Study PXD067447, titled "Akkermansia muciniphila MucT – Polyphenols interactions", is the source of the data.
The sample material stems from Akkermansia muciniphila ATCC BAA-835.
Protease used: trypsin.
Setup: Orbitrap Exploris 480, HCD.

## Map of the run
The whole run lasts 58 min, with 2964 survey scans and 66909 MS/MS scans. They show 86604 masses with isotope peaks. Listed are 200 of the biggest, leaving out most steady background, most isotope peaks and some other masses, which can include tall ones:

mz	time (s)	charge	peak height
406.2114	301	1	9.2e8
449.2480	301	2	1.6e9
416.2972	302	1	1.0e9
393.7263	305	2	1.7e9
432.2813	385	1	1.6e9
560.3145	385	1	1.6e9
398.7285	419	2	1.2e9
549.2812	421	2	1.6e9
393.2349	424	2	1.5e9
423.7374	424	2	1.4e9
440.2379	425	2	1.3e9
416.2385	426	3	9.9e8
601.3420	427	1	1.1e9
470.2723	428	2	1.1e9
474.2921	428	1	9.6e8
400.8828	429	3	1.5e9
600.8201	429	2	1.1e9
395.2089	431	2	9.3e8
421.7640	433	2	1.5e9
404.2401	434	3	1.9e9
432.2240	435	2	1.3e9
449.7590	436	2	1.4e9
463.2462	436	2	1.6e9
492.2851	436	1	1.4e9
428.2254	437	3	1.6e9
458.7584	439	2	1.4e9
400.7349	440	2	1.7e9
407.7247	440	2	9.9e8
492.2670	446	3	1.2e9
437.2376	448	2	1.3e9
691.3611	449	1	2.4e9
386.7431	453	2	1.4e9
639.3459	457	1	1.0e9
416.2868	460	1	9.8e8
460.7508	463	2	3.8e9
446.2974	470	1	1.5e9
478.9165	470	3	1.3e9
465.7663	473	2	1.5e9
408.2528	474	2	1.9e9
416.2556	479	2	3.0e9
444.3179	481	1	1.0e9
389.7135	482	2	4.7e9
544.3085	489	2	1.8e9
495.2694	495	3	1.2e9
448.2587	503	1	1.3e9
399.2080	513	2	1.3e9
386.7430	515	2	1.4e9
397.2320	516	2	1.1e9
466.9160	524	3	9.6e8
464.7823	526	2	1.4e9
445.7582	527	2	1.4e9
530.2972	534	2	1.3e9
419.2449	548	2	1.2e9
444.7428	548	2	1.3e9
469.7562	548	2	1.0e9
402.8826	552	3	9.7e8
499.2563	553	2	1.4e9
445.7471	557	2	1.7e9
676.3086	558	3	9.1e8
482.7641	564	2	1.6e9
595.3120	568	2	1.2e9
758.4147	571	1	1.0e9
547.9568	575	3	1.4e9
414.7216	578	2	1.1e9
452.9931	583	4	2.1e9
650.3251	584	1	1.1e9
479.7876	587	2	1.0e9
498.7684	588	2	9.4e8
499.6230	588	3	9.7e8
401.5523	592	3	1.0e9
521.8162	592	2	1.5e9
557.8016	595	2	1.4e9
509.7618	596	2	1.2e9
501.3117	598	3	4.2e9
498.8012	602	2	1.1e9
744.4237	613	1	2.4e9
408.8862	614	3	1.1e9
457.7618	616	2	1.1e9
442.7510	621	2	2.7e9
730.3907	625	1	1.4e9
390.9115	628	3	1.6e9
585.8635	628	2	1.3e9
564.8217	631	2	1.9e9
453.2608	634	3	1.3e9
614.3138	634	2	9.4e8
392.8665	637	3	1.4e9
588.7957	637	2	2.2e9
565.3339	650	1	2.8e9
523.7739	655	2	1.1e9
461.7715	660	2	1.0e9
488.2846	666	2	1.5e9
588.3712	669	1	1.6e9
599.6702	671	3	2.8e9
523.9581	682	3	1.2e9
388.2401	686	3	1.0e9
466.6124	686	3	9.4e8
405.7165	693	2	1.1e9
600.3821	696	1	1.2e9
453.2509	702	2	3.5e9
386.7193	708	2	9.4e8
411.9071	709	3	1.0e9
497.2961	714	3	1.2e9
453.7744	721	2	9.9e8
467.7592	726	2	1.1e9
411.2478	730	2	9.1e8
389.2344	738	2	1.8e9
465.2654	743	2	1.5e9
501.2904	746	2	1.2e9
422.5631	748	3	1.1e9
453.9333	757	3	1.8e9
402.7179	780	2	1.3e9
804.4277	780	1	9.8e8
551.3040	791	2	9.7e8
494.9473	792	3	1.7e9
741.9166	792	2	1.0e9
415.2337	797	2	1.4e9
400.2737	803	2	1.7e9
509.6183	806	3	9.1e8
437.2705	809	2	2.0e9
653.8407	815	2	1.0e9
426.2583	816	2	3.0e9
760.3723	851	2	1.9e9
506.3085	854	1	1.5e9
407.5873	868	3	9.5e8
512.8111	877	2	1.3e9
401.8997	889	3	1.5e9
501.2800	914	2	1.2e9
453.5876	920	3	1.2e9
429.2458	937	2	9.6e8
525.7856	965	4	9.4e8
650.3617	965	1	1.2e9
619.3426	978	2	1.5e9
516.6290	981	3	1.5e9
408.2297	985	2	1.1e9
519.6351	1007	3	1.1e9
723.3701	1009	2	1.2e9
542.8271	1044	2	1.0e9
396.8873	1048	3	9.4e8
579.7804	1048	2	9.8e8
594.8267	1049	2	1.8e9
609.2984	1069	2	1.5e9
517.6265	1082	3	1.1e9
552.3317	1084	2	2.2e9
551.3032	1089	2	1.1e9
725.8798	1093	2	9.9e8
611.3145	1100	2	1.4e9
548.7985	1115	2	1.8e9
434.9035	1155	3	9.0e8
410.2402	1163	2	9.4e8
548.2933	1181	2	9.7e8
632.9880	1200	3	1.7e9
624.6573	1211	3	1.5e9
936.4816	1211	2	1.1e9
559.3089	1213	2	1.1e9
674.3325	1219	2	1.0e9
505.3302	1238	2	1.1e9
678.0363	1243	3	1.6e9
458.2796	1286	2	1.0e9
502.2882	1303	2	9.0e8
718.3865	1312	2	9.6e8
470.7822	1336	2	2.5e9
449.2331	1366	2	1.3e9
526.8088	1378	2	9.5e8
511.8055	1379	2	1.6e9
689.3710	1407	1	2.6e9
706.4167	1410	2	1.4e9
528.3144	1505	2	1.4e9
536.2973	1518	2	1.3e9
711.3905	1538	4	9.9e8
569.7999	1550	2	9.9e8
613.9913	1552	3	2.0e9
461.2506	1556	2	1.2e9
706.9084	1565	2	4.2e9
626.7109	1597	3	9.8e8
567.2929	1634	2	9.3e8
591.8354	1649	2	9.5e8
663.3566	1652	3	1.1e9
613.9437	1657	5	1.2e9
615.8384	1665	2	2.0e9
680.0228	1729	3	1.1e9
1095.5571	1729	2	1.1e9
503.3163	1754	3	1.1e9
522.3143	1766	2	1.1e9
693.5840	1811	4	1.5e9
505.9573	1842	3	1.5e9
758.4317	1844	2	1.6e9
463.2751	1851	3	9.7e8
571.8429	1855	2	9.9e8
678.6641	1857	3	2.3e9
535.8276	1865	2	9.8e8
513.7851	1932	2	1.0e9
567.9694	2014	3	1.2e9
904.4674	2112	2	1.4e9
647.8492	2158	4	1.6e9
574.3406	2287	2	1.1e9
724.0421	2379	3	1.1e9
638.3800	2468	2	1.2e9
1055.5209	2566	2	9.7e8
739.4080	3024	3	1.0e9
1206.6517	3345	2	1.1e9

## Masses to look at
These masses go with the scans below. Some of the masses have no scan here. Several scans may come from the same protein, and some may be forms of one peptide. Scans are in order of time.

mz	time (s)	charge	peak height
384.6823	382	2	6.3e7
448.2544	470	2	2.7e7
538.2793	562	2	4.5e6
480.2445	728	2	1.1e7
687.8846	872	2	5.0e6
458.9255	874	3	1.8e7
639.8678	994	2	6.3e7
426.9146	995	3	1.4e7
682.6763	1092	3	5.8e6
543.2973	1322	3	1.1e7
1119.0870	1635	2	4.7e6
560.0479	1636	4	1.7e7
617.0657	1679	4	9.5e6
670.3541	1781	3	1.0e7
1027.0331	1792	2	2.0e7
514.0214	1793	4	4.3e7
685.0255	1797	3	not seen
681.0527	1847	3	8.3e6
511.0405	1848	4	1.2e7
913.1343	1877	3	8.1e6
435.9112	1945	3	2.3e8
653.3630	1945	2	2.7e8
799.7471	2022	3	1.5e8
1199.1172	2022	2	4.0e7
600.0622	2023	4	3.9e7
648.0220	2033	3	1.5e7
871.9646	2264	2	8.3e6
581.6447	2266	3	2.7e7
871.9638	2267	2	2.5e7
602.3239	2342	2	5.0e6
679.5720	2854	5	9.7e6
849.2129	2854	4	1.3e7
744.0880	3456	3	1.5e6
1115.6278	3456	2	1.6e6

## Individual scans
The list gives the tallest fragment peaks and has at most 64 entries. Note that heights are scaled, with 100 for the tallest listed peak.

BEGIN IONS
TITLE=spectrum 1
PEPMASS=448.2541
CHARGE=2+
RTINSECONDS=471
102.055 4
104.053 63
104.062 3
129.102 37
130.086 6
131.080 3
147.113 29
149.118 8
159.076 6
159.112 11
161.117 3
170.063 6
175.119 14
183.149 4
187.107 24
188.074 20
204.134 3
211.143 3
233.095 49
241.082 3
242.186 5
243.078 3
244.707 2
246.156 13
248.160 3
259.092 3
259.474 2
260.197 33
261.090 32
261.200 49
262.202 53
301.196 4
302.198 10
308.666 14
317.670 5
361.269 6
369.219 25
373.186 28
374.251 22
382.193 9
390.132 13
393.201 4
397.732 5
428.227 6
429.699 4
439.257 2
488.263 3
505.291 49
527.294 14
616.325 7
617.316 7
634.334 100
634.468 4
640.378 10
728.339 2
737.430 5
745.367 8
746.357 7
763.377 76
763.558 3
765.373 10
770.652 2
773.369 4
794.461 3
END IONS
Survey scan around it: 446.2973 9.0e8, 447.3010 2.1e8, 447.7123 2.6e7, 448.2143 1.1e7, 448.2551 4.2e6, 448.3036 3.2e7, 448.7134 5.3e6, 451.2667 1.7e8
Rank 1: TGPLVSHGK
Certainty: 90%
Protein: DNA replication and repair protein RecF (recF, B2UPF6)
Interpreted peaks: y1-18 (129.10), y1-17 (130.09), a2 (131.08), y1 (147.11), b2 (159.08), y2-17 (187.11), y2 (204.13), y8^2 (397.73), y4 (428.23), y5 (527.29), y6 (640.38), y7 (737.43), y8 (794.46)
Further peaks fit a co-eluting peptide: MEEMKAR, charge 2, m/z 447.71; its peaks: y1 (175.12), y2 (246.16), b2 (261.09), y3 (374.25), b3 (390.13), y4 (505.29), y5 (634.33), y6 (763.38)

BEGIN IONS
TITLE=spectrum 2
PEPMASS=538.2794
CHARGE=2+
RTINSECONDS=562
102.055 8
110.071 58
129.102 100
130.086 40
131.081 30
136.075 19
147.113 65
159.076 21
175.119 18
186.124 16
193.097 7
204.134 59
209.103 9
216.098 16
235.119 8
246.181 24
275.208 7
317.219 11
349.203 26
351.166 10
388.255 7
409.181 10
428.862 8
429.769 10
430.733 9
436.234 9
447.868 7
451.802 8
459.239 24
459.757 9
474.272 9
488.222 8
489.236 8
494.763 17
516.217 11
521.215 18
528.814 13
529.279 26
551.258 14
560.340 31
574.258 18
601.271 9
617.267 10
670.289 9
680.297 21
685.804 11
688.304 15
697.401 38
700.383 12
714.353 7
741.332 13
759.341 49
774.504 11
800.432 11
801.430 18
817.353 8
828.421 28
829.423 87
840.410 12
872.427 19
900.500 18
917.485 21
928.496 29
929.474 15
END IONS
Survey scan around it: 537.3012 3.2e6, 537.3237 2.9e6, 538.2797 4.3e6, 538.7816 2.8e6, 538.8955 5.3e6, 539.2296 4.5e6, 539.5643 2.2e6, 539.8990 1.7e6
Rank 1: SAGYHTAAIGK
Certainty: 99%
Protein: Sulfatase (Amuc_0953, B2UQQ0)
Interpreted peaks: Imm-H (110.07), y1-18 (129.10), y1-17 (130.09), a2 (131.08), Imm-Y (136.08), y1 (147.11), b2 (159.08), y2-18 (186.12), y2 (204.13), b3 (216.10), y3 (317.22), y7^2 (349.20), y4 (388.26), y8^2 (430.73), a5 (488.22), y10^2 (494.76), b5 (516.22), precursor-18^2 (529.28), y6 (560.34), b6 (617.27), b7-18 (670.29), b7 (688.30), y7 (697.40), b8-18 (741.33), b8 (759.34), b9 (872.43), y9 (917.49)

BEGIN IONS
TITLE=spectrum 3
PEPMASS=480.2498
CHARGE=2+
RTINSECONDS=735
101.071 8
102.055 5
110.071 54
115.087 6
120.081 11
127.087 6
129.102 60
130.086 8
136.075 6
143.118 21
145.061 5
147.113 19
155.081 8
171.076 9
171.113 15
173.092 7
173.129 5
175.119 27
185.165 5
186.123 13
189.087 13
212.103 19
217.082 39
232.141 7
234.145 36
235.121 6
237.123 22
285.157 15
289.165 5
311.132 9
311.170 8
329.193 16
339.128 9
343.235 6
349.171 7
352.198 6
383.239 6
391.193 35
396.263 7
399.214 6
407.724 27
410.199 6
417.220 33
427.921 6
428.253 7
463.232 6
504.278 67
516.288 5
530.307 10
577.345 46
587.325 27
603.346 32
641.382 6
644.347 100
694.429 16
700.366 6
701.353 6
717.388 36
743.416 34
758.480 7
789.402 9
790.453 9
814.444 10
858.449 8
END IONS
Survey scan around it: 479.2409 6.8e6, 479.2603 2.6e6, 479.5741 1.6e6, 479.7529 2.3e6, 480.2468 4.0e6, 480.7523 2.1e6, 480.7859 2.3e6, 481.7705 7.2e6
Rank 1: TDVGGLGAGGR
Certainty: 99%
Protein: Sulfatase (Amuc_0953, B2UQQ0)
Interpreted peaks: y1 (175.12), a2 (189.09), b2 (217.08), y2 (232.14), y3 (289.17), y5 (417.22), y6 (530.31), y7 (587.33), y8 (644.35), y9 (743.42), y10 (858.45)
Further peaks fit a co-eluting peptide: GLNVPPHVK, charge 2, m/z 480.79; its peaks: y1 (147.11), b2 (171.11), b3 (285.16), y3 (383.24), y5 (577.35), y7 (790.45)

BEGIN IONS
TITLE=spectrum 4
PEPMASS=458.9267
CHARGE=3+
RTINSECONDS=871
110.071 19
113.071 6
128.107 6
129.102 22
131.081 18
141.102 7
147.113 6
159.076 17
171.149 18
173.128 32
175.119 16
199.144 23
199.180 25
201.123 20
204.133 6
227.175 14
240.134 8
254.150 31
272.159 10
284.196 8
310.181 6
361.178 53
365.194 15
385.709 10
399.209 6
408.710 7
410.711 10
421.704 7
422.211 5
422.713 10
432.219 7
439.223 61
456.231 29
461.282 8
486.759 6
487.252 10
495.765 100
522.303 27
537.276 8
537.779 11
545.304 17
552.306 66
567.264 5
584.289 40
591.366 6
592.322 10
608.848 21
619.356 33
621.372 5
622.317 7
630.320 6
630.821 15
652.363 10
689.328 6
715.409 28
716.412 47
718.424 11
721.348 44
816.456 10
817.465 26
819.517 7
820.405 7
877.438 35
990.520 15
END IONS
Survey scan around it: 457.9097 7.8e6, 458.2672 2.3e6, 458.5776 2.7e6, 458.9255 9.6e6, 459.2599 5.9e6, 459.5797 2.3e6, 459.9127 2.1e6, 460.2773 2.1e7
Rank 1: ASLLLGVHQGHSR
Certainty: 99%
Protein: Sulfatase (Amuc_0953, B2UQQ0)
Interpreted peaks: Imm-H (110.07), a2 (131.08), b2 (159.08), y1 (175.12), int(LL-28) (199.18), int(LL) (227.18), b3-18 (254.15), b3 (272.16), int(LLG) (284.20), y6^2 (361.18), int(VHQ) (365.19), y3 (399.21), y7^2 (410.71), int(GVHQ) (422.21), y8^2 (439.22), y4 (456.23), y9-18^2 (486.76), y9-17^2 (487.25), y9^2 (495.77), y10^2 (552.31), y5-17 (567.26), y5 (584.29), y11^2 (608.85), y12^2 (652.36), y6 (721.35), y8 (877.44), y9 (990.52)
Further peaks fit a co-eluting peptide: VTGIIQER, charge 2, m/z 458.27; its peaks: b2 (201.12), y3 (432.22), y4 (545.30), y6 (715.41), y7 (816.46)

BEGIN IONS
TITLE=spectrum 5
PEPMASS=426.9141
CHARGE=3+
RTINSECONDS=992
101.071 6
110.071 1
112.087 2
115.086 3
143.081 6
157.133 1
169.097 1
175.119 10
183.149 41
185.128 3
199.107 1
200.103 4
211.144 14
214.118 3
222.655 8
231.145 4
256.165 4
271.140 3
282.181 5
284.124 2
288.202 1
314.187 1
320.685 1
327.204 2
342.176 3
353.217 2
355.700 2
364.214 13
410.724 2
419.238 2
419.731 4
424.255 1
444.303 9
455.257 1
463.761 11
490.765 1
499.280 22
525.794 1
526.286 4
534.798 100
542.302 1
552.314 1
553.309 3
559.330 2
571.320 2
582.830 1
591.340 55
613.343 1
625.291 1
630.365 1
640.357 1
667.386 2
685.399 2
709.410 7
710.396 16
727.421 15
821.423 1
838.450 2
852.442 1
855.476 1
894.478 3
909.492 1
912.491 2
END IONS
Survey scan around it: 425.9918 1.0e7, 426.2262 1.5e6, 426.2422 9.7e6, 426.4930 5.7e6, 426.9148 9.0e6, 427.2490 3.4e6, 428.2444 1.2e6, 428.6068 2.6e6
Rank 1: PLAAAQPADLRR
Certainty: 99%
Protein: Transposase IS3/IS911 family protein (Amuc_0127, B2ULS7)
Interpreted peaks: Imm-Q (101.07), Imm-R-17 (112.09), int(AA-28) (115.09), int(AA) (143.08), int(LA-28) (157.13), int(PA) (169.10), y1 (175.12), a2 (183.15), int(LA) (185.13), int(AQ) (200.10), b2 (211.14), int(AAA) (214.12), y3^2 (222.66), int(LAA) (256.17), int(AAQ) (271.14), b3 (282.18), int(PAD) (284.12), int(LAAA) (327.20), int(AAAQ) (342.18), b4 (353.22), y6-17^2 (355.70), y6^2 (364.21), y7-18^2 (419.24), y7-17^2 (419.73), b5 (424.26), y3 (444.30), y8^2 (463.76), y9-17^2 (490.77), y9^2 (499.28), y10-18^2 (525.79), y10-17^2 (526.29), y10^2 (534.80), y4-17 (542.30), b6 (552.31), int(PADLR) (553.31), y4 (559.33), y11-17^2 (582.83), y11^2 (591.34), y5-17 (613.34), y5 (630.37), y6-18 (709.41), y6-17 (710.40), y6 (727.42), y7-17 (838.45), y7 (855.48), y8-17 (909.49)

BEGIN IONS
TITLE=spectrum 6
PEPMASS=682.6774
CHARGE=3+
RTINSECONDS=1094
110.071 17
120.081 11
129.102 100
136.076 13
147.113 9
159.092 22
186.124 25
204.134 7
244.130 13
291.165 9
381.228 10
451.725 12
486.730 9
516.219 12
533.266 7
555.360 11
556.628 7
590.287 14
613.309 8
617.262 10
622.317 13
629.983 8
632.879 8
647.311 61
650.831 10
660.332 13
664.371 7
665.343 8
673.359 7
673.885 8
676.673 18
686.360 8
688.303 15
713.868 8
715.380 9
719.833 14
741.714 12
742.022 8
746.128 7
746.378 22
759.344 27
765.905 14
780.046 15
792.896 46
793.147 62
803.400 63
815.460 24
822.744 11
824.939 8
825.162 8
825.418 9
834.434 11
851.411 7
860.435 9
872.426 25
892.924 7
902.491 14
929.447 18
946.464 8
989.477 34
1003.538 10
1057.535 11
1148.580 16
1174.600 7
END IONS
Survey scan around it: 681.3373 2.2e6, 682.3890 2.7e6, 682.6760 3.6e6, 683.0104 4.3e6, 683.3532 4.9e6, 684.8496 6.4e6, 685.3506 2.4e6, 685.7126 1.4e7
Compared with scan 2, this peptide measures about 970.47 Da heavier. Shared peaks include scan 2's b5, b6, b7, b8, b9, y1 and y2. Shifted by that mass, divided by the ion's charge: that scan's y7^2 to 834.43 (y18^2 here).
Rank 1: SAGYHTAAIGKWGVGGGGQSGK
Certainty: 99%
Protein: Sulfatase (Amuc_0953, B2UQQ0)
Interpreted peaks: Imm-H (110.07), y1-18 (129.10), Imm-Y (136.08), y1 (147.11), Imm-W (159.09), y2-18 (186.12), y2 (204.13), int(TAA) (244.13), y3 (291.17), y11-17^2 (486.73), b5 (516.22), y6 (533.27), y7 (590.29), b12-18^2 (613.31), b6 (617.26), b12^2 (622.32), y20^3 (629.98), y8 (647.31), b13^2 (650.83), precursor-18^3 (676.67), b7 (688.30), y16^2 (715.38), y9 (746.38), b8 (759.34), y17^2 (765.91), y10 (803.40), y18-18^2 (825.42), y18^2 (834.43), b9 (872.43), b10 (929.45), y11 (989.48), b11 (1057.54), y13 (1174.60)

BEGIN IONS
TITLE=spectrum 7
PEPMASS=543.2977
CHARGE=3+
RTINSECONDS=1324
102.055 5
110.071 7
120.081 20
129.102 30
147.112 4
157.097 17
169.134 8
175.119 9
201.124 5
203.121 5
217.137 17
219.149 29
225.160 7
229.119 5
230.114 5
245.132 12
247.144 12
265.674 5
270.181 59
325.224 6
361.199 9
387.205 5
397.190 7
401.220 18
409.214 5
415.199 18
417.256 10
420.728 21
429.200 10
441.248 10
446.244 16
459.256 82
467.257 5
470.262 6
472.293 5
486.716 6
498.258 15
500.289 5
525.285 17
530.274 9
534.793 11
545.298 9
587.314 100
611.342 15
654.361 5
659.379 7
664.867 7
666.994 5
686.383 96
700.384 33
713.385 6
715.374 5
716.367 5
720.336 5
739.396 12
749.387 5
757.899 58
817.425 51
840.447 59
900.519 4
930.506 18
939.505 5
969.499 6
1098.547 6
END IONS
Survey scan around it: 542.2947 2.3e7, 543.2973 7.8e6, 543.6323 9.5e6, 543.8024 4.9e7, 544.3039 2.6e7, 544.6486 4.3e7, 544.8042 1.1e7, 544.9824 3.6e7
Rank 1: LDALRAEAEELKNR
Certainty: 99%
Protein: Transposase IS3/IS911 family protein (Amuc_0127, B2ULS7)
Interpreted peaks: Imm-E (102.06), y1 (175.12), a2 (201.12), b2 (229.12), y4^2 (265.67), y3 (417.26), b8^2 (420.73), y12^3 (467.26), y9^2 (530.27), y5 (659.38), y11^2 (664.87), y12^2 (700.38), y13-17^2 (749.39), y13^2 (757.90), b9 (969.50), b10 (1098.55)
Further peaks fit a co-eluting peptide: GVLMVGAPGTGK, charge 2, m/z 543.80; its peaks: y1 (147.11), b2 (157.10), b3 (270.18), b4 (401.22), y5 (459.26), b5 (500.29), y7 (587.31), y8 (686.38), y9 (817.43), y10 (930.51)

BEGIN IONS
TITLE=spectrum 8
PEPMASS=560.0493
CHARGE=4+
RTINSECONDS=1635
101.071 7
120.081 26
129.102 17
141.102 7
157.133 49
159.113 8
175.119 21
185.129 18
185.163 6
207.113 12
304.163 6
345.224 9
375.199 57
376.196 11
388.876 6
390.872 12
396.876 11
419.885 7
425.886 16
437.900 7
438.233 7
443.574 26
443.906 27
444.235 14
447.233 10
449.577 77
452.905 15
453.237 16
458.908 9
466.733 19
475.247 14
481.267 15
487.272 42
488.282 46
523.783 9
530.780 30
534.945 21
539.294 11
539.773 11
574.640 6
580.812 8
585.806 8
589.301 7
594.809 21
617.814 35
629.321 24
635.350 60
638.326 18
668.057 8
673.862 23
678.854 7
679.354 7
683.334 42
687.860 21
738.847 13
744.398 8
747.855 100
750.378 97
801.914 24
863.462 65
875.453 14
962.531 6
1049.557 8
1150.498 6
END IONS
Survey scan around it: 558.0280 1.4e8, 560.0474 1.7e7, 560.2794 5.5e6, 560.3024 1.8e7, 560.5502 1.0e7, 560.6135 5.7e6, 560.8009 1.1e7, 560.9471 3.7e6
Rank 1: RRYTPEEKQSVLDFIAER
Certainty: 99%
Protein: Transposase IS3/IS911 family protein (Amuc_0127, B2ULS7)
Interpreted peaks: Imm-Q (101.07), Imm-F (120.08), int(IA-28) (157.13), y1 (175.12), int(IA) (185.13), y2 (304.16), y3 (375.20), b9^3 (396.88), b10^3 (425.89), b11^3 (458.91), b7^2 (466.73), y4 (488.28), b8^2 (530.78), b13^3 (534.95), b9-18^2 (585.81), b9^2 (594.81), b10-18^2 (629.32), y5 (635.35), b10^2 (638.33), b11-18^2 (678.85), b11-18^2 M+1 (679.35), b11^2 (687.86), b12^2 (744.40), y6 (750.38), b13^2 (801.91), y7 (863.46), b14^2 (875.45), y8 (962.53), y9 (1049.56)

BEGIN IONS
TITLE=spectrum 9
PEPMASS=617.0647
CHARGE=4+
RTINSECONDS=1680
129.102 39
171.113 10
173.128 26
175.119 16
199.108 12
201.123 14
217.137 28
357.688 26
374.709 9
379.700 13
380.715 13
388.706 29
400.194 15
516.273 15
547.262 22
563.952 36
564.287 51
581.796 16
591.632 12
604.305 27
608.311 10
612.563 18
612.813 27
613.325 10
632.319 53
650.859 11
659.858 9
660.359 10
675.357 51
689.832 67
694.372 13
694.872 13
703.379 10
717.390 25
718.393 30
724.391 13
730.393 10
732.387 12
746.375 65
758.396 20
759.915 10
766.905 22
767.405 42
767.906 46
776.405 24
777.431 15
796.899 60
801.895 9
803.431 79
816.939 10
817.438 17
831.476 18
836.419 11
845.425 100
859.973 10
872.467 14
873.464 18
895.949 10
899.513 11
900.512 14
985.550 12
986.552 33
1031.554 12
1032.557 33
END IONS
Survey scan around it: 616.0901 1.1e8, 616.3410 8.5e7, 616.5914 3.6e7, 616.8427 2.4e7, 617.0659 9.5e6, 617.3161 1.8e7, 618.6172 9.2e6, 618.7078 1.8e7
Rank 1: RNEFKTPTLDTMAAEGMQLRR
Certainty: 99%
Protein: Sulfatase (Amuc_0953, B2UQQ0)
Interpreted peaks: int(TP-28) (171.11), y1 (175.12), int(TP) (199.11), b6-18^2 (379.70), y6^2 (380.72), b6^2 (388.71), b3 (400.19), y9^2 (516.27), b4 (547.26), y15^3 (563.95), y15^3 M+1 (564.29), y10^2 (581.80), precursor-18^4 (612.56), precursor-17^4 (612.81), y11^2 (632.32), b5 (675.36), y12^2 (689.83), y13^2 (746.38), b6-18 (758.40), b6 (776.41), y14^2 (796.90), y15-18^2 (836.42), y15^2 (845.43), b7 (873.46), y16^2 (895.95)

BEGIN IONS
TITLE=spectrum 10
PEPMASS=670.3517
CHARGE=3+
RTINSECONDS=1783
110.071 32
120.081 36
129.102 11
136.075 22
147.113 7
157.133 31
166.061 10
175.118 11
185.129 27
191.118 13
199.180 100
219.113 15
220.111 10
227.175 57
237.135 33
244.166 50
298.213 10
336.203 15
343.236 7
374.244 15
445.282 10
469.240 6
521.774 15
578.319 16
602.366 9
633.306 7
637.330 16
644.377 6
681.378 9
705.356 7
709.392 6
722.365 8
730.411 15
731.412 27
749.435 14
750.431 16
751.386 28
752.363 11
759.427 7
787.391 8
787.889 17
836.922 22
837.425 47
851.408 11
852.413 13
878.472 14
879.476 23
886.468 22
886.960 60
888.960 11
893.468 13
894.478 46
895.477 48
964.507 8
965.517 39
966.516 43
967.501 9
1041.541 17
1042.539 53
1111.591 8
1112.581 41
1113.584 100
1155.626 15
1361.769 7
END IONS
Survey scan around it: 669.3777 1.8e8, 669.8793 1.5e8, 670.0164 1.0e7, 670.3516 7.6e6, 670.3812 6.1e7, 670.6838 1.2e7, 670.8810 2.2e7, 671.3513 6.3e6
Rank 1: no reliable match

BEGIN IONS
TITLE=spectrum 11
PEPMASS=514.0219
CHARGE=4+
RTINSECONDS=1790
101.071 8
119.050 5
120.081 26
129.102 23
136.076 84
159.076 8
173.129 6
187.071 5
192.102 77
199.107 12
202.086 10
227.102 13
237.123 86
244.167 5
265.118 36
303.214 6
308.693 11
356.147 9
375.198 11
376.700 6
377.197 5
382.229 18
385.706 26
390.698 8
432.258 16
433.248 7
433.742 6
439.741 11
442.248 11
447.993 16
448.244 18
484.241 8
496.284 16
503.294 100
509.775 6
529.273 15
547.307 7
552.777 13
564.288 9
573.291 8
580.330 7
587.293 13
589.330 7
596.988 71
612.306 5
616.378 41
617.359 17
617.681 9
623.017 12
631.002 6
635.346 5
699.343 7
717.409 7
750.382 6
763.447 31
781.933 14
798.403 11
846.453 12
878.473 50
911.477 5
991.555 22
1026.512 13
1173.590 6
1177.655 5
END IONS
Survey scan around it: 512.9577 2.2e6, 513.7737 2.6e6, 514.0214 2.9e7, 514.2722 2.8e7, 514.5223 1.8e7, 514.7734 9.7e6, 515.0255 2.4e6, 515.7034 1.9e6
Rank 1: YTPEEKQSVLDFIAERK
Certainty: 99%
Protein: Transposase IS3/IS911 family protein (Amuc_0127, B2ULS7)
Interpreted peaks: Imm-Q (101.07), Imm-F (120.08), y1-18 (129.10), Imm-Y (136.08), int(TP) (199.11), int(PE) (227.10), a2 (237.12), b2 (265.12), y2 (303.21), y5^2 (308.69), int(PEE) (356.15), y6^2 (382.23), y3 (432.26), y7^2 (439.74), y15^4 (447.99), y15^4 M+1 (448.24), int(PEEK) (484.24), y8^2 (496.28), y4 (503.29), y10-18^2 (580.33), y10^2 (589.33), y15^3 (596.99), y5 (616.38), y12^2 (717.41), y6 (763.45), y13^2 (781.93), y14^2 (846.45), y7 (878.47), y8 (991.56), y10 (1177.66)

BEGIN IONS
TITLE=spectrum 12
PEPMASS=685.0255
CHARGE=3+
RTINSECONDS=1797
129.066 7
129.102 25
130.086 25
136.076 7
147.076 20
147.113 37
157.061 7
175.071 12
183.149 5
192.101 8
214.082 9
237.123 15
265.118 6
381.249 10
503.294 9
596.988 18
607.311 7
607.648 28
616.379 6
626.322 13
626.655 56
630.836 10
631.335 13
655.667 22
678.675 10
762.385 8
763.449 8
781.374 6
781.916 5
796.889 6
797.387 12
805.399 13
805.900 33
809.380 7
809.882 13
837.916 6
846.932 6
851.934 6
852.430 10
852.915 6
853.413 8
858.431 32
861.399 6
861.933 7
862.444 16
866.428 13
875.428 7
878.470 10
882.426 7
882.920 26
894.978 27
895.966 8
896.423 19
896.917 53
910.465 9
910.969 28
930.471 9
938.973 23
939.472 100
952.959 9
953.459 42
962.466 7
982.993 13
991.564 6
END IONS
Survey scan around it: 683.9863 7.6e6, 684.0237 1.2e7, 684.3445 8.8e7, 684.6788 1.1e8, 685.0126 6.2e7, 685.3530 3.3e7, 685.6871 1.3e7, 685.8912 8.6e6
The same neutral mass as scan 11, in a different charge state and at about the same time. Shared peaks include scan 11's b2, y4, y5, y6, y7, y8 and y15^3.
Rank 1: YTPEEKQSVLDFIAERK
Certainty: 99%
Protein: Transposase IS3/IS911 family protein (Amuc_0127, B2ULS7)
Interpreted peaks: y1-18 (129.10), y1-17 (130.09), Imm-Y (136.08), y1 (147.11), a2 (237.12), b2 (265.12), y4 (503.29), y15^3 (596.99), y5 (616.38), y6 (763.45), y7 (878.47), y15^2 (894.98), y8 (991.56)

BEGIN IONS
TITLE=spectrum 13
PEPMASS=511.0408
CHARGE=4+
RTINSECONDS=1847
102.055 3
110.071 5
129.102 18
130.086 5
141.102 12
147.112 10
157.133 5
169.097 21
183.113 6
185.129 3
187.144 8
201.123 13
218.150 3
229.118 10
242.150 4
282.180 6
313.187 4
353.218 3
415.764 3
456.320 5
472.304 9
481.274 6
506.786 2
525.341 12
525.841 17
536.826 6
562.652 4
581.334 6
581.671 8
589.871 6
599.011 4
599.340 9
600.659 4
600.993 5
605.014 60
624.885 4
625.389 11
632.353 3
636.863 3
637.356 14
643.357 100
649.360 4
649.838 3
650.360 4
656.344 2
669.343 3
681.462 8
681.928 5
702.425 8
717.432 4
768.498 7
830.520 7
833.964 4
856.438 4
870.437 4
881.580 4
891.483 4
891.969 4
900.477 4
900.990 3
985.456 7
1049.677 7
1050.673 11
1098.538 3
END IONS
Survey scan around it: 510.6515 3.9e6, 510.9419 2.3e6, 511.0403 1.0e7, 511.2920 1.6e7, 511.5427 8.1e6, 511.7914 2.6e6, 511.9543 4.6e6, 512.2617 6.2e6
Relative to scan 7, the neutral mass is about 413.26 Da heavier. Shared peaks include scan 7's b2 and b10. Shifted by that mass, divided by the ion's charge: scan 7's y3 to 830.52 (y7 here), y4^2 to 472.30 (y8^2 here), y12^3 to 605.01 (y16^3 here).
Rank 1: LDALRAEAEELKNRLTAK
Certainty: 99%
Protein: Transposase IS3/IS911 family protein (Amuc_0127, B2ULS7)
Interpreted peaks: Imm-E (102.06), y1-18 (129.10), y1-17 (130.09), y1 (147.11), int(AL-28) (157.13), int(AL) (185.13), a2 (201.12), y2 (218.15), b2 (229.12), y7^2 (415.76), y8^2 (472.30), precursor-17^4 (506.79), y9^2 (536.83), y15^3 (581.33), y15^3 M+1 (581.67), y16^3 (605.01), b17^3 (632.35), y11^2 (636.86), y17^3 (643.36), y6 (702.43), y7 (830.52), b10 (1098.54)

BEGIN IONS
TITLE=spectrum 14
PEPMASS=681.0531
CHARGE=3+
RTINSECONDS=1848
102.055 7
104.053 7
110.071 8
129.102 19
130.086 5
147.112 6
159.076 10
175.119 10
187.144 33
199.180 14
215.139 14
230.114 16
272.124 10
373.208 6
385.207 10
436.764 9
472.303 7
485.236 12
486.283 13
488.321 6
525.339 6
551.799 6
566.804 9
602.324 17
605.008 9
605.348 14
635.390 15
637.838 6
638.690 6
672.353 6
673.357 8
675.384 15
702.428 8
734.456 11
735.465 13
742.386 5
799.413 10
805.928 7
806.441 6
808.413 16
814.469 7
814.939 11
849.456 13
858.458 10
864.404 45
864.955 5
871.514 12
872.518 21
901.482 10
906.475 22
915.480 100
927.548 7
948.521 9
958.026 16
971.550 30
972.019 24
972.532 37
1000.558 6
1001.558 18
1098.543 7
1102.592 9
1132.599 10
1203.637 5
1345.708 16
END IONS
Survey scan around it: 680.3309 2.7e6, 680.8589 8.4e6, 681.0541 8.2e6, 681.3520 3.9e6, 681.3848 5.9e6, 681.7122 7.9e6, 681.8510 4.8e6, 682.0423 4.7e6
Same neutral mass as scan 13, at another charge and at about the same time. The peaks in common include scan 13's b10, y1, y6 and y8^2.
Rank 1: LDALRAEAEELKNRLTAK
Certainty: 90%
Protein: Transposase IS3/IS911 family protein (Amuc_0127, B2ULS7)
Interpreted peaks: Imm-E (102.06), y1-18 (129.10), y1-17 (130.09), y1 (147.11), b7^2 (385.21), y8^2 (472.30), precursor-17^3 (675.38), y6 (702.43), y14-17^2 (806.44), y15^2 (871.51), b10 (1098.54)
Further peaks fit a co-eluting peptide: SAAMEHVFSIIR, charge 2, m/z 680.86; its peaks: b2 (159.08), y1 (175.12), b3 (230.11), y4 (488.32), y5 (635.39), y6 (734.46), y8 (1000.56)

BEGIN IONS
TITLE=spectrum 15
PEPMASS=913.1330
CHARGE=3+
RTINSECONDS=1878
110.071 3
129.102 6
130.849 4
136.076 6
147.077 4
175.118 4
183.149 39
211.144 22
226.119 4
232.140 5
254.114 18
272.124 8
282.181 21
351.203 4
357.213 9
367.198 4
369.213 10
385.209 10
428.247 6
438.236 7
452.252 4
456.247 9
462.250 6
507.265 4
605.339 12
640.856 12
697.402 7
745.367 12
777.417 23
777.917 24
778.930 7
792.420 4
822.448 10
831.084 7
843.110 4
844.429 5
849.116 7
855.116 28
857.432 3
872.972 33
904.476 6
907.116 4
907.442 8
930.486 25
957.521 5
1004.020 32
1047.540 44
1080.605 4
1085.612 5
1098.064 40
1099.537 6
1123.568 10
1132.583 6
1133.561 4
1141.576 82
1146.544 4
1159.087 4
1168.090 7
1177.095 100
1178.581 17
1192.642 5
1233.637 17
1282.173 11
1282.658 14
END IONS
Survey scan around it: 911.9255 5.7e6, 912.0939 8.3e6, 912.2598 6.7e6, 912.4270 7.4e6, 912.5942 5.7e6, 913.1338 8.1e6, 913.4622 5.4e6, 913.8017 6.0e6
Rank 1: SSPIASTSFDTSYIAPVSAPAGLREGR
Certainty: 99%
Protein: Sulfatase (Amuc_0953, B2UQQ0)
Interpreted peaks: Imm-Y (136.08), a2 (147.08), y1 (175.12), int(PI-28) (183.15), int(PI) (211.14), int(PAG) (226.12), y2 (232.14), b3-18 (254.11), b3 (272.12), int(PIA) (282.18), a4 (357.21), b4-18 (367.20), b4 (385.21), y8^2 (428.25), b5-18 (438.24), int(PVSAP) (452.25), b5 (456.25), y12^2 (605.34), y13^2 (640.86), y14^2 (697.40), y15^2 (778.93), y16^2 (822.45), y25^3 (855.12), y17^2 (872.97), y18^2 (930.49), y19^2 (1004.02), y20^2 (1047.54), y21^2 (1098.06), y22-18^2 (1132.58), y22^2 (1141.58), y23-18^2 (1168.09), y23^2 (1177.10), y12-17 (1192.64), y24^2 (1233.64), y25^2 (1282.17)
Further peaks fit a co-eluting peptide: ASIPQGWKLVPADGMVR, charge 2, m/z 913.00; its peaks: b4 (369.21), y4 (462.25), y7 (745.37), y9 (957.52), y10 (1085.61)

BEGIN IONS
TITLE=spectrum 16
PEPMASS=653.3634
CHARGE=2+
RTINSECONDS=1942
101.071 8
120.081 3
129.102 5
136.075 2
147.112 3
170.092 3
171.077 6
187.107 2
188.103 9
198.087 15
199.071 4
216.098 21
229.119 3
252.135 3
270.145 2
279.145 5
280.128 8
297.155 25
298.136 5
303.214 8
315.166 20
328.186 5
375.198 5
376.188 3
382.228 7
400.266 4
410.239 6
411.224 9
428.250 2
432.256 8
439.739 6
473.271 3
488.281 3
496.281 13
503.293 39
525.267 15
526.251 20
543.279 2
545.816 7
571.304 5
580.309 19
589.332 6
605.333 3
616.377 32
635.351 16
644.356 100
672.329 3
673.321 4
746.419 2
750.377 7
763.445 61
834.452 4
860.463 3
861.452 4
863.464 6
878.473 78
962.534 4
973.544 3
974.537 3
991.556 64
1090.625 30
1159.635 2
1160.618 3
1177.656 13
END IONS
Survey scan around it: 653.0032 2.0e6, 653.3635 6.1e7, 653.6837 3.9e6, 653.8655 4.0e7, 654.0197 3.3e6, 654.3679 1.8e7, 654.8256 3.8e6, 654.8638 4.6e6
Against scan 12, the neutral mass is about 747.34 Da lighter. The peaks in common include scan 12's y1, y4, y5, y6, y7 and y8.
Rank 1: QSVLDFIAERK
Certainty: 99%
Protein: Transposase IS3/IS911 family protein (Amuc_0127, B2ULS7)
Interpreted peaks: a1 (101.07), Imm-F (120.08), y1-18 (129.10), y1 (147.11), int(SV) (187.11), a2 (188.10), b2-18 (198.09), b2-17 (199.07), b2 (216.10), int(LD) (229.12), b3-18 (297.16), b3-17 (298.14), y2 (303.21), b3 (315.17), int(VLD) (328.19), int(LDF) (376.19), y6^2 (382.23), b4-18 (410.24), b4-17 (411.22), b4 (428.25), y3 (432.26), y7^2 (439.74), y8^2 (496.28), y4 (503.29), b5-18 (525.27), b5-17 (526.25), b5 (543.28), y9^2 (545.82), b10-18^2 (571.30), b10^2 (580.31), y10^2 (589.33), y5 (616.38), precursor-18^2 (644.36), b6-18 (672.33), b6-17 (673.32), y6-17 (746.42), y6 (763.45), y7-18 (860.46), y7-17 (861.45), y7 (878.47), y8-18 (973.54), y8-17 (974.54), y8 (991.56), y9 (1090.63), y10 (1177.66)

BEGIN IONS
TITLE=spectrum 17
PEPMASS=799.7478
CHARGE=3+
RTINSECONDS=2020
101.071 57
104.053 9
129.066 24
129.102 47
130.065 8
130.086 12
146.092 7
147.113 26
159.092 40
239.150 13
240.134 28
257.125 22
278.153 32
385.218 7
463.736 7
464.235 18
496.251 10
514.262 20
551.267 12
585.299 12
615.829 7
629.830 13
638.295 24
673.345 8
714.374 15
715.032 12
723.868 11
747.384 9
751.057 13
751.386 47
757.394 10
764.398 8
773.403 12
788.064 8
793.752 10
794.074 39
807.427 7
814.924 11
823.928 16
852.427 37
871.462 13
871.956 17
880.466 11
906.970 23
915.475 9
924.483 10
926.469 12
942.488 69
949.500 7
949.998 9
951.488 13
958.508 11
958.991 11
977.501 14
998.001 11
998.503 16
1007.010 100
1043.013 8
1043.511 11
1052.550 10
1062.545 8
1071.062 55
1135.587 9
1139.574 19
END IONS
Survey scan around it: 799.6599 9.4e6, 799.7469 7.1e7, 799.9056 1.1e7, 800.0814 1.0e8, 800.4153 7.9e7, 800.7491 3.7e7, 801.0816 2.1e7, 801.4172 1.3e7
Rank 1: GAQKEAAERFGISTVTISSWMK
Certainty: 99%
Protein: Transposase IS3/IS911 family protein (Amuc_0127, B2ULS7)
Interpreted peaks: a2 (101.07), Imm-M (104.05), b2 (129.07), y1-18 (129.10), y1-17 (130.09), y1 (147.11), Imm-W (159.09), b3 (257.13), y2 (278.15), b4 (385.22), y3 (464.24), b5-18 (496.25), b5 (514.26), y4 (551.27), b6 (585.30), b12^2 (629.83), y5 (638.30), b13^2 (673.35), y19^3 (714.37), b14^2 (723.87), y6 (751.39), b15-18^2 (764.40), b15^2 (773.40), precursor-18^3 (793.75), precursor-17^3 (794.07), b16-18^2 (814.92), b16^2 (823.93), y7 (852.43), b17-17^2 (871.96), b17^2 (880.47), y16^2 (906.97), b18-17^2 (915.48), y17^2 (942.49), y8 (951.49), b19-18^2 (958.51), b19-17^2 (958.99), y18-18^2 (998.00), y18-17^2 (998.50), y18^2 (1007.01), y9 (1052.55), y19-17^2 (1062.55), y19^2 (1071.06), y10 (1139.57)

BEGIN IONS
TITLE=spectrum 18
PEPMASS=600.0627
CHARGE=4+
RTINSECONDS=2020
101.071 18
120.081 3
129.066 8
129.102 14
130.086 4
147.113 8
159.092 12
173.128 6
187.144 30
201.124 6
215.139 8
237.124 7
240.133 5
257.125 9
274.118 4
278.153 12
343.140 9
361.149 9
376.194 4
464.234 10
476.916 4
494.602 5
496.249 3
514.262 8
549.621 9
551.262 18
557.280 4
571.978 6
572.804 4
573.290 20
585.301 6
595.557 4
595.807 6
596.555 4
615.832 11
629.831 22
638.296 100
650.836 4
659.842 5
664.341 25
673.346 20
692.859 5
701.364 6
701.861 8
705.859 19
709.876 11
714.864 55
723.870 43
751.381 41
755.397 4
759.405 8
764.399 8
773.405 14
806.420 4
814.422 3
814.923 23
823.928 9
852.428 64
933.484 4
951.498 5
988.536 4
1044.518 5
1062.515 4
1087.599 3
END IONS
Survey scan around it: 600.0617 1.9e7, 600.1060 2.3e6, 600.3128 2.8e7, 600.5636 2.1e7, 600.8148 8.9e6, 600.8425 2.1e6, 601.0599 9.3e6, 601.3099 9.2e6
The same neutral mass as scan 17, at another charge and at about the same time. Shared peaks include scan 17's y1, y2, y3, y4, y5, y6, y7 and y8.
Rank 1: GAQKEAAERFGISTVTISSWMK
Certainty: 99%
Protein: Transposase IS3/IS911 family protein (Amuc_0127, B2ULS7)
Interpreted peaks: a2 (101.07), Imm-F (120.08), b2 (129.07), y1-18 (129.10), y1-17 (130.09), y1 (147.11), Imm-W (159.09), int(IS-28) (173.13), int(TI-28) (187.14), int(IS) (201.12), int(TI) (215.14), b3 (257.13), int(SW) (274.12), y2 (278.15), int(SSW-18) (343.14), int(SSW) (361.15), y6^2 (376.19), y3 (464.23), b5-18 (496.25), b5 (514.26), b16^3 (549.62), y4 (551.26), b11^2 (573.29), b6 (585.30), precursor-18^4 (595.56), precursor-17^4 (595.81), b12^2 (629.83), y5 (638.30), b13-18^2 (664.34), b13^2 (673.35), b14-18^2 (714.86), b14^2 (723.87), y6 (751.38), b15-18^2 (764.40), b15^2 (773.41), b16-18^2 (814.92), b16^2 (823.93), y7 (852.43), y8-18 (933.48), y8 (951.50)

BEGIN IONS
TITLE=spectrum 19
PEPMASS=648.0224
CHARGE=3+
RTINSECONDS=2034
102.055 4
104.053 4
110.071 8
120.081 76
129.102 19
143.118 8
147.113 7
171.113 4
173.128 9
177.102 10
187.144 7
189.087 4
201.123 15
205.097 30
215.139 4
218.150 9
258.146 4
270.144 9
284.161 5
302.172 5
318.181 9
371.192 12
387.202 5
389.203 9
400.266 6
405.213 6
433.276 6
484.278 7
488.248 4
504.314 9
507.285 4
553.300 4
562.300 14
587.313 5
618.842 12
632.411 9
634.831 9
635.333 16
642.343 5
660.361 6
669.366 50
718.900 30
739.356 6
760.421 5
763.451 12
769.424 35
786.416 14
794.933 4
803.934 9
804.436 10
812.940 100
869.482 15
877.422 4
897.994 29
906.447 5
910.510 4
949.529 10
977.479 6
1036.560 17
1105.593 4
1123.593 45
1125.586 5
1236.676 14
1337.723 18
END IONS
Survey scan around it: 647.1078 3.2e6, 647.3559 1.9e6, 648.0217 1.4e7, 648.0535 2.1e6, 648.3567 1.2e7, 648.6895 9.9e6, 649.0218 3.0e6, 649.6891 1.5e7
Rank 1: FGISTVTISSWMKASKAK
Certainty: 99%
Protein: Transposase IS3/IS911 family protein (Amuc_0127, B2ULS7)
Interpreted peaks: Imm-M (104.05), Imm-F (120.08), y1-18 (129.10), int(GI-28) (143.12), y1 (147.11), int(GI) (171.11), a2 (177.10), int(TI-28) (187.14), int(ST) (189.09), y2-17 (201.12), b2 (205.10), int(TI) (215.14), y2 (218.15), int(GIS) (258.15), int(IST-18) (284.16), int(IST) (302.17), b3 (318.18), b4-18 (387.20), int(STVT) (389.20), b4 (405.21), y4 (433.28), b5-18 (488.25), y5 (504.31), y10^2 (562.30), b6-18 (587.31), y11^2 (618.84), y6 (632.41), precursor-17^3 (642.34), y12-18^2 (660.36), y12^2 (669.37), y13^2 (718.90), y14-18^2 (760.42), y7 (763.45), y14^2 (769.42), y15-18^2 (803.93), y15-18^2 M+1 (804.44), y15^2 (812.94), y16^2 (869.48), y17^2 (897.99), y8 (949.53), y9 (1036.56), y10 (1123.59), y11 (1236.68), y12 (1337.72)

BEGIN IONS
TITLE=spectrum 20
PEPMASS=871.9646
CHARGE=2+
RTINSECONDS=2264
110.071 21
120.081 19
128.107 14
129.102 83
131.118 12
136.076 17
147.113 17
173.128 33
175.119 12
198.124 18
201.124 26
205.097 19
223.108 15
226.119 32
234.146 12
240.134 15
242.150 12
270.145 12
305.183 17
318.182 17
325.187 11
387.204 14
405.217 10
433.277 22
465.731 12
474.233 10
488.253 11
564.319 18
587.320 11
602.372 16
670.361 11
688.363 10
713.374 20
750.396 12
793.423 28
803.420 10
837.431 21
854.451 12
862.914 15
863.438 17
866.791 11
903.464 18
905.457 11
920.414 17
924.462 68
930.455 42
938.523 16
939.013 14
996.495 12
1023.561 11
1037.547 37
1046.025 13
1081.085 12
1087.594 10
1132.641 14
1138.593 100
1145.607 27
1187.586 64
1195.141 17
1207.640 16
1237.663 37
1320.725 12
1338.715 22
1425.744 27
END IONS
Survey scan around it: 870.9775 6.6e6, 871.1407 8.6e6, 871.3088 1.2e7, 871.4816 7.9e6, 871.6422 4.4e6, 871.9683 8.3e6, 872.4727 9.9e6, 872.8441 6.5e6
Compared with scan 19, this peptide measures about 199.13 Da lighter. Recurring here: that scan's b2, b3, b4 and y1. Shifted by that mass: that scan's y4 to 234.15 (y2 here), y5 to 305.18 (y3 here), y6 to 433.28 (y4 here), y7 to 564.32 (y5 here), y8 to 750.40 (y6 here).
Rank 1: FGISTVTISSWMKASK
Certainty: 99%
Protein: Transposase IS3/IS911 family protein (Amuc_0127, B2ULS7)
Interpreted peaks: Imm-F (120.08), y1-18 (129.10), y1 (147.11), int(IS-28) (173.13), int(IS) (201.12), b2 (205.10), y2 (234.15), y3 (305.18), b3 (318.18), b4-18 (387.20), b4 (405.22), y4 (433.28), int(ISSW) (474.23), b5-18 (488.25), y5 (564.32), b6-18 (587.32), b7-18 (688.36), y13^2 (713.37), y6 (750.40), y7 (837.43), y8 (924.46), y9 (1037.55), y10 (1138.59), y11 (1237.66), y12 (1338.72), y13 (1425.74)

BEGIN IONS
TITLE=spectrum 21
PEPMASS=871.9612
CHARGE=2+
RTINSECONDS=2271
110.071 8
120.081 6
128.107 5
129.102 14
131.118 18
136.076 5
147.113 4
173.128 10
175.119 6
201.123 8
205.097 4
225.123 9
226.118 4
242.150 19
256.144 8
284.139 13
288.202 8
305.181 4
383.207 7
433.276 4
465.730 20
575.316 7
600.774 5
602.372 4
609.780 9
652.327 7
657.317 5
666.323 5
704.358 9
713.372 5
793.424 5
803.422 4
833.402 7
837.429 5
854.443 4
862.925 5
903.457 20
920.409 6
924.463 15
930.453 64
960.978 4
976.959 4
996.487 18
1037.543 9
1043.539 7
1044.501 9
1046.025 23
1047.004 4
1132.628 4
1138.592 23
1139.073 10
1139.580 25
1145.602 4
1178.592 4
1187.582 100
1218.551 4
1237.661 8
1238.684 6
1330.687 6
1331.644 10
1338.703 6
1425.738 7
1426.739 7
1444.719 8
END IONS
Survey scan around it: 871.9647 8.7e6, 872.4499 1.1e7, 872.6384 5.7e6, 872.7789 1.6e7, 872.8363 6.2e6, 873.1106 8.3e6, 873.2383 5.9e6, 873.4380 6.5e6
Same precursor as scan 20 and at about the same time. Recurring here: that scan's y7, y8, y9, y10, y11, y12, y13 and y13^2.
Rank 1: FGISTVTISSWMKASK
Certainty: 99%
Protein: Transposase IS3/IS911 family protein (Amuc_0127, B2ULS7)
Interpreted peaks: Imm-F (120.08), y1-18 (129.10), y1 (147.11), b2 (205.10), y3 (305.18), y4 (433.28), y13^2 (713.37), y7 (837.43), y8 (924.46), y9 (1037.54), y10 (1138.59), y11 (1237.66), y12 (1338.70), y13 (1425.74), y13 M+1 (1426.74)

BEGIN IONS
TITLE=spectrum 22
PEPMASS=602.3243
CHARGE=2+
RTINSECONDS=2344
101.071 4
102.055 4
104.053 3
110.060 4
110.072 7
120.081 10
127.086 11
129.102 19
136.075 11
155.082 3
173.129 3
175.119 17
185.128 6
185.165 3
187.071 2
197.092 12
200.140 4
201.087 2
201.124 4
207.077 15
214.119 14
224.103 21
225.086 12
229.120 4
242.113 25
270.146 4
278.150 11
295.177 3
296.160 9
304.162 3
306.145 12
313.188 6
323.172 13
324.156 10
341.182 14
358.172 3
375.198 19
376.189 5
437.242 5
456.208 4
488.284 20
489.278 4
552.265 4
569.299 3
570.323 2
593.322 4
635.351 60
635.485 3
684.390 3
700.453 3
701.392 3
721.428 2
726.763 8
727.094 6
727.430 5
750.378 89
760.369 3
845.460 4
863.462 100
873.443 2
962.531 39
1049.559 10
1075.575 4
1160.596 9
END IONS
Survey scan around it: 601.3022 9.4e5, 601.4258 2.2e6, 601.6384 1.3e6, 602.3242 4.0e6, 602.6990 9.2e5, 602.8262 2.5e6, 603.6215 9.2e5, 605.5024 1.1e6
Relative to scan 8, the neutral mass is about 1033.53 Da lighter. Recurring here: scan 8's y2, y3, y4, y5, y6, y7, y8 and y9.
Rank 1: [Delta:H(2)C(2)]-QSVLDFIAER
Certainty: 85%
Protein: Transposase IS3/IS911 family protein (Amuc_0127, B2ULS7)
Interpreted peaks: Imm-Q (101.07), Imm-E (102.06), Imm-F (120.08), a1 (127.09), b1 (155.08), y1 (175.12), int(IA) (185.13), int(AE) (201.09), int(LD-28) (201.12), a2 (214.12), b2-18 (224.10), b2-17 (225.09), int(LD) (229.12), b2 (242.11), y2 (304.16), a3 (313.19), b3-18 (323.17), b3-17 (324.16), b3 (341.18), y3-17 (358.17), y3 (375.20), int(LDF) (376.19), b4-17 (437.24), y4 (488.28), b5-17 (552.27), precursor-18^2 (593.32), y5 (635.35), y6 (750.38), y7 (863.46), y8 (962.53), y9 (1049.56)

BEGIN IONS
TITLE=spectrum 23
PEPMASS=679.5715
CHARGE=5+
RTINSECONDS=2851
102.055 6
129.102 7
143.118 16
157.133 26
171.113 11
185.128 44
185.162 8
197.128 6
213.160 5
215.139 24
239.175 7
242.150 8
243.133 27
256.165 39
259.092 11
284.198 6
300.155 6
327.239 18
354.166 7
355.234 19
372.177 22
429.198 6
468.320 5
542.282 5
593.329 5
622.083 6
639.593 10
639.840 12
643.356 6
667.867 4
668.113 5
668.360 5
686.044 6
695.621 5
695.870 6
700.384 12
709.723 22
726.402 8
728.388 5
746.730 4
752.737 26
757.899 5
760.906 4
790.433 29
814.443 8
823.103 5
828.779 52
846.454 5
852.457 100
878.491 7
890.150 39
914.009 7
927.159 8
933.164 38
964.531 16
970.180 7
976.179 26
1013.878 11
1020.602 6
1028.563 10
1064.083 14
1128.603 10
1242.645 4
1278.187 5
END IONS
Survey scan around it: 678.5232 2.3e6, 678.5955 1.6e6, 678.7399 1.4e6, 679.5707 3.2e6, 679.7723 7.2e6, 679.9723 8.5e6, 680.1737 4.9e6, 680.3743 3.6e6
Rank 1: LAAVLEEIADLEAQTAKLDALRAEAEELKNR
Certainty: 99%
Protein: Transposase IS3/IS911 family protein (Amuc_0127, B2ULS7)
Interpreted peaks: Imm-E (102.06), int(AV-28) (143.12), a2 (157.13), int(AV) (171.11), b2 (185.13), int(VL) (213.16), int(LE-28) (215.14), int(AAV) (242.15), int(LE) (243.13), b3 (256.17), int(EE) (259.09), int(AVL) (284.20), int(IAD) (300.16), a4 (327.24), int(LEE-18) (354.17), b4 (355.23), int(LEE) (372.18), int(EIAD) (429.20), b5 (468.32), y17^3 (643.36), y18^3 (686.04), y12^2 (700.38), y19^3 (709.72), b7 (726.40), y20^3 (752.74), y13^2 (757.90), y21^3 (790.43), y14^2 (814.44), y22^3 (828.78), y23^3 (852.46), y15^2 (878.49), y24^3 (890.15), y16^2 (914.01), y25^3 (933.16), y17^2 (964.53), y26^3 (976.18), y27^3 (1013.88), y18^2 (1028.56), y19^2 (1064.08), y20^2 (1128.60), y22^2 (1242.65), y23^2 (1278.19)

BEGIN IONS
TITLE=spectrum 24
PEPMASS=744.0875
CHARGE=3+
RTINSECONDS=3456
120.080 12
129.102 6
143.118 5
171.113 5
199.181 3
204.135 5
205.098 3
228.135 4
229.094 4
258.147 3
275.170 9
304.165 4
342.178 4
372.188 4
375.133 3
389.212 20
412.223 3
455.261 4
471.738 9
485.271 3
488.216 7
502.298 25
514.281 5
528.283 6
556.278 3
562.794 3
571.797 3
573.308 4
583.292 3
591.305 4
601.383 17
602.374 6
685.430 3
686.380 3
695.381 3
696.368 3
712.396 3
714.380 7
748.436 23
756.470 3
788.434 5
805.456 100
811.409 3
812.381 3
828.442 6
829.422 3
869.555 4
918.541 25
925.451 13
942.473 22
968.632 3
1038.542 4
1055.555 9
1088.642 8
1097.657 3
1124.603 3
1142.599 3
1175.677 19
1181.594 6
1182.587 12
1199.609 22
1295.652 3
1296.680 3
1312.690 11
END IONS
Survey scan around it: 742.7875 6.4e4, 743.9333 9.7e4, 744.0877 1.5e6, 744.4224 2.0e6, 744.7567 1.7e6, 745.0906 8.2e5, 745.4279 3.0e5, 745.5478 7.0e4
Rank 1: IGEGMLLNNISGLIGFVLNAGK
Certainty: 90%
Protein: Sulfatase (Amuc_0953, B2UQQ0)
Interpreted peaks: Imm-F (120.08), y1-18 (129.10), a2 (143.12), b2 (171.11), y2 (204.14), int(GF) (205.10), int(LN) (228.14), int(NN) (229.09), y3-17 (258.15), y3 (275.17), int(GFV) (304.17), int(LNN) (342.18), y4-17 (372.19), int(GEGM) (375.13), y4 (389.21), int(LLNN) (455.26), y5-17 (485.27), b5 (488.22), y5 (502.30), b6-18 (583.29), b7-18 (696.37), b7 (714.38), y7 (748.44), y8-17 (788.43), y8 (805.46), b8-17 (811.41), y9 (918.54), b9-17 (925.45), b9 (942.47), b10-17 (1038.54), b10 (1055.56), y11 (1088.64), b11 (1142.60), y12 (1175.68), b12-18 (1181.59), b12-17 (1182.59), b12 (1199.61), b13-17 (1295.65), b13 (1312.69)

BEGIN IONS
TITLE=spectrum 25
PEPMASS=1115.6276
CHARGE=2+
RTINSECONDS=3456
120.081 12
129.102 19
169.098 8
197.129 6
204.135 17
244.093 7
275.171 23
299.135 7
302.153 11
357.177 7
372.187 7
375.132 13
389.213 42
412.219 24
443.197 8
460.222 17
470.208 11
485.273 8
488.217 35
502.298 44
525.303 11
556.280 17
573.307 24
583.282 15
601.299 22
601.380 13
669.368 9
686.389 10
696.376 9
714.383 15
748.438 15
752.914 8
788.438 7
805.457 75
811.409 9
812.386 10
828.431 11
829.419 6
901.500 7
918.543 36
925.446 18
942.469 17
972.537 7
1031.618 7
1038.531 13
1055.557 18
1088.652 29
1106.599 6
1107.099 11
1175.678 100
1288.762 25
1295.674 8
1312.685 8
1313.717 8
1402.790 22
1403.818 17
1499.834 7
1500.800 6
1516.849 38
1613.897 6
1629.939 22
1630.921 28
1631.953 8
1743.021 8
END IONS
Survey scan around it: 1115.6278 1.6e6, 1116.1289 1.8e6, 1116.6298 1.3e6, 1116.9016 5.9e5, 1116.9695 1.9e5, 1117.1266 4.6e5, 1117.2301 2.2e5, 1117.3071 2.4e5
Same neutral mass as scan 24, in a different charge state and at about the same time. Recurring here: scan 24's y3, y4, y5, y7, y8, y9, y11 and y12.
Rank 1: IGEGMLLNNISGLIGFVLNAGK
Certainty: 90%
Protein: Sulfatase (Amuc_0953, B2UQQ0)
Interpreted peaks: Imm-F (120.08), y1-18 (129.10), y2 (204.14), int(GEG) (244.09), y3 (275.17), int(GML) (302.15), b4 (357.18), y4-17 (372.19), int(GEGM) (375.13), y4 (389.21), a5 (460.22), b5-18 (470.21), y5-17 (485.27), b5 (488.22), y5 (502.30), a6 (573.31), b6-18 (583.28), b6 (601.30), a7 (686.39), b7-18 (696.38), b7 (714.38), y7 (748.44), y8-17 (788.44), y8 (805.46), b8-17 (811.41), b8 (828.43), y9 (918.54), b9-17 (925.45), b9 (942.47), y10 (1031.62), b10-17 (1038.53), b10 (1055.56), y11 (1088.65), precursor-18^2 (1106.60), precursor-17^2 (1107.10), y12 (1175.68), y13 (1288.76), b13-17 (1295.67), b13 (1312.69), y14 (1402.79), y15-17 (1499.83), y15 (1516.85), y16 (1629.94), y17 (1743.02)

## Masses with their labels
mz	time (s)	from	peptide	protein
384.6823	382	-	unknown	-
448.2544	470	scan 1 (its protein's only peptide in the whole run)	TGPLVSHGK	recF (rests on one peptide)
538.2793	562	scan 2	SAGYHTAAIGK	Sulfatase (B2UQQ0)
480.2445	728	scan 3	TDVGGLGAGGR	Sulfatase (B2UQQ0)
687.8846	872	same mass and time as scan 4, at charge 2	ASLLLGVHQGHSR	Sulfatase (B2UQQ0)
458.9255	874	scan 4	ASLLLGVHQGHSR	Sulfatase (B2UQQ0)
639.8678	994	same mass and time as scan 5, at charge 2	PLAAAQPADLRR	Transposase IS3/IS911 family protein (B2ULS7)
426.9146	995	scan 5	PLAAAQPADLRR	Transposase IS3/IS911 family protein (B2ULS7)
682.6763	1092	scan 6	SAGYHTAAIGKWGVGGGGQSGK	Sulfatase (B2UQQ0)
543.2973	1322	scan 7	LDALRAEAEELKNR	Transposase IS3/IS911 family protein (B2ULS7)
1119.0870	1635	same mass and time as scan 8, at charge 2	RRYTPEEKQSVLDFIAER	Transposase IS3/IS911 family protein (B2ULS7)
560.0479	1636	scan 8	RRYTPEEKQSVLDFIAER	Transposase IS3/IS911 family protein (B2ULS7)
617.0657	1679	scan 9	RNEFKTPTLDTMAAEGMQLRR	Sulfatase (B2UQQ0)
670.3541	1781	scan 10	unknown	-
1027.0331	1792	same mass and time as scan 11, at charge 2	YTPEEKQSVLDFIAERK	Transposase IS3/IS911 family protein (B2ULS7)
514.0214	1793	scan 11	YTPEEKQSVLDFIAERK	Transposase IS3/IS911 family protein (B2ULS7)
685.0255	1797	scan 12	YTPEEKQSVLDFIAERK	Transposase IS3/IS911 family protein (B2ULS7)
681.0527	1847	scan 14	LDALRAEAEELKNRLTAK	Transposase IS3/IS911 family protein (B2ULS7)
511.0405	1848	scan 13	LDALRAEAEELKNRLTAK	Transposase IS3/IS911 family protein (B2ULS7)
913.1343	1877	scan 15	SSPIASTSFDTSYIAPVSAPAGLREGR	Sulfatase (B2UQQ0)
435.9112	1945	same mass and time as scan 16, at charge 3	QSVLDFIAERK	Transposase IS3/IS911 family protein (B2ULS7)
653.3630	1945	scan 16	QSVLDFIAERK	Transposase IS3/IS911 family protein (B2ULS7)
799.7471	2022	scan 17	GAQKEAAERFGISTVTISSWMK	Transposase IS3/IS911 family protein (B2ULS7)
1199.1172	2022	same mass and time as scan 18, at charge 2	GAQKEAAERFGISTVTISSWMK	Transposase IS3/IS911 family protein (B2ULS7)
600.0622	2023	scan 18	GAQKEAAERFGISTVTISSWMK	Transposase IS3/IS911 family protein (B2ULS7)
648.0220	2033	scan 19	FGISTVTISSWMKASKAK	Transposase IS3/IS911 family protein (B2ULS7)
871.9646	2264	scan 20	FGISTVTISSWMKASK	Transposase IS3/IS911 family protein (B2ULS7)
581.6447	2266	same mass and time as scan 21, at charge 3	FGISTVTISSWMKASK	Transposase IS3/IS911 family protein (B2ULS7)
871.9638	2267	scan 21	FGISTVTISSWMKASK	Transposase IS3/IS911 family protein (B2ULS7)
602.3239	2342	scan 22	[Delta:H(2)C(2)]-QSVLDFIAER	Transposase IS3/IS911 family protein (B2ULS7)
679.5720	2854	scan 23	LAAVLEEIADLEAQTAKLDALRAEAEELKNR	Transposase IS3/IS911 family protein (B2ULS7)
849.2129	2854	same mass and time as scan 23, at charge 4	LAAVLEEIADLEAQTAKLDALRAEAEELKNR	Transposase IS3/IS911 family protein (B2ULS7)
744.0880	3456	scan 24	IGEGMLLNNISGLIGFVLNAGK	Sulfatase (B2UQQ0)
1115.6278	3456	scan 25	IGEGMLLNNISGLIGFVLNAGK	Sulfatase (B2UQQ0)

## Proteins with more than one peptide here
- Scans 2, 3, 4, 6, 9, 15, 24 and 25: 7 peptides of Sulfatase (Amuc_0953, B2UQQ0). These scans cover residues 75-85, 194-215, 537-557, 570-582, 605-626 and 1008-1034 of its 1414 residues.
- Scans 5, 7, 8, 11, 12, 13, 14, 16, 17, 18, 19, 20, 21, 22 and 23: 11 peptides of Transposase IS3/IS911 family protein (Amuc_0127, B2ULS7). These scans cover residues 11-29, 35-61 and 78-124 of its 126 residues.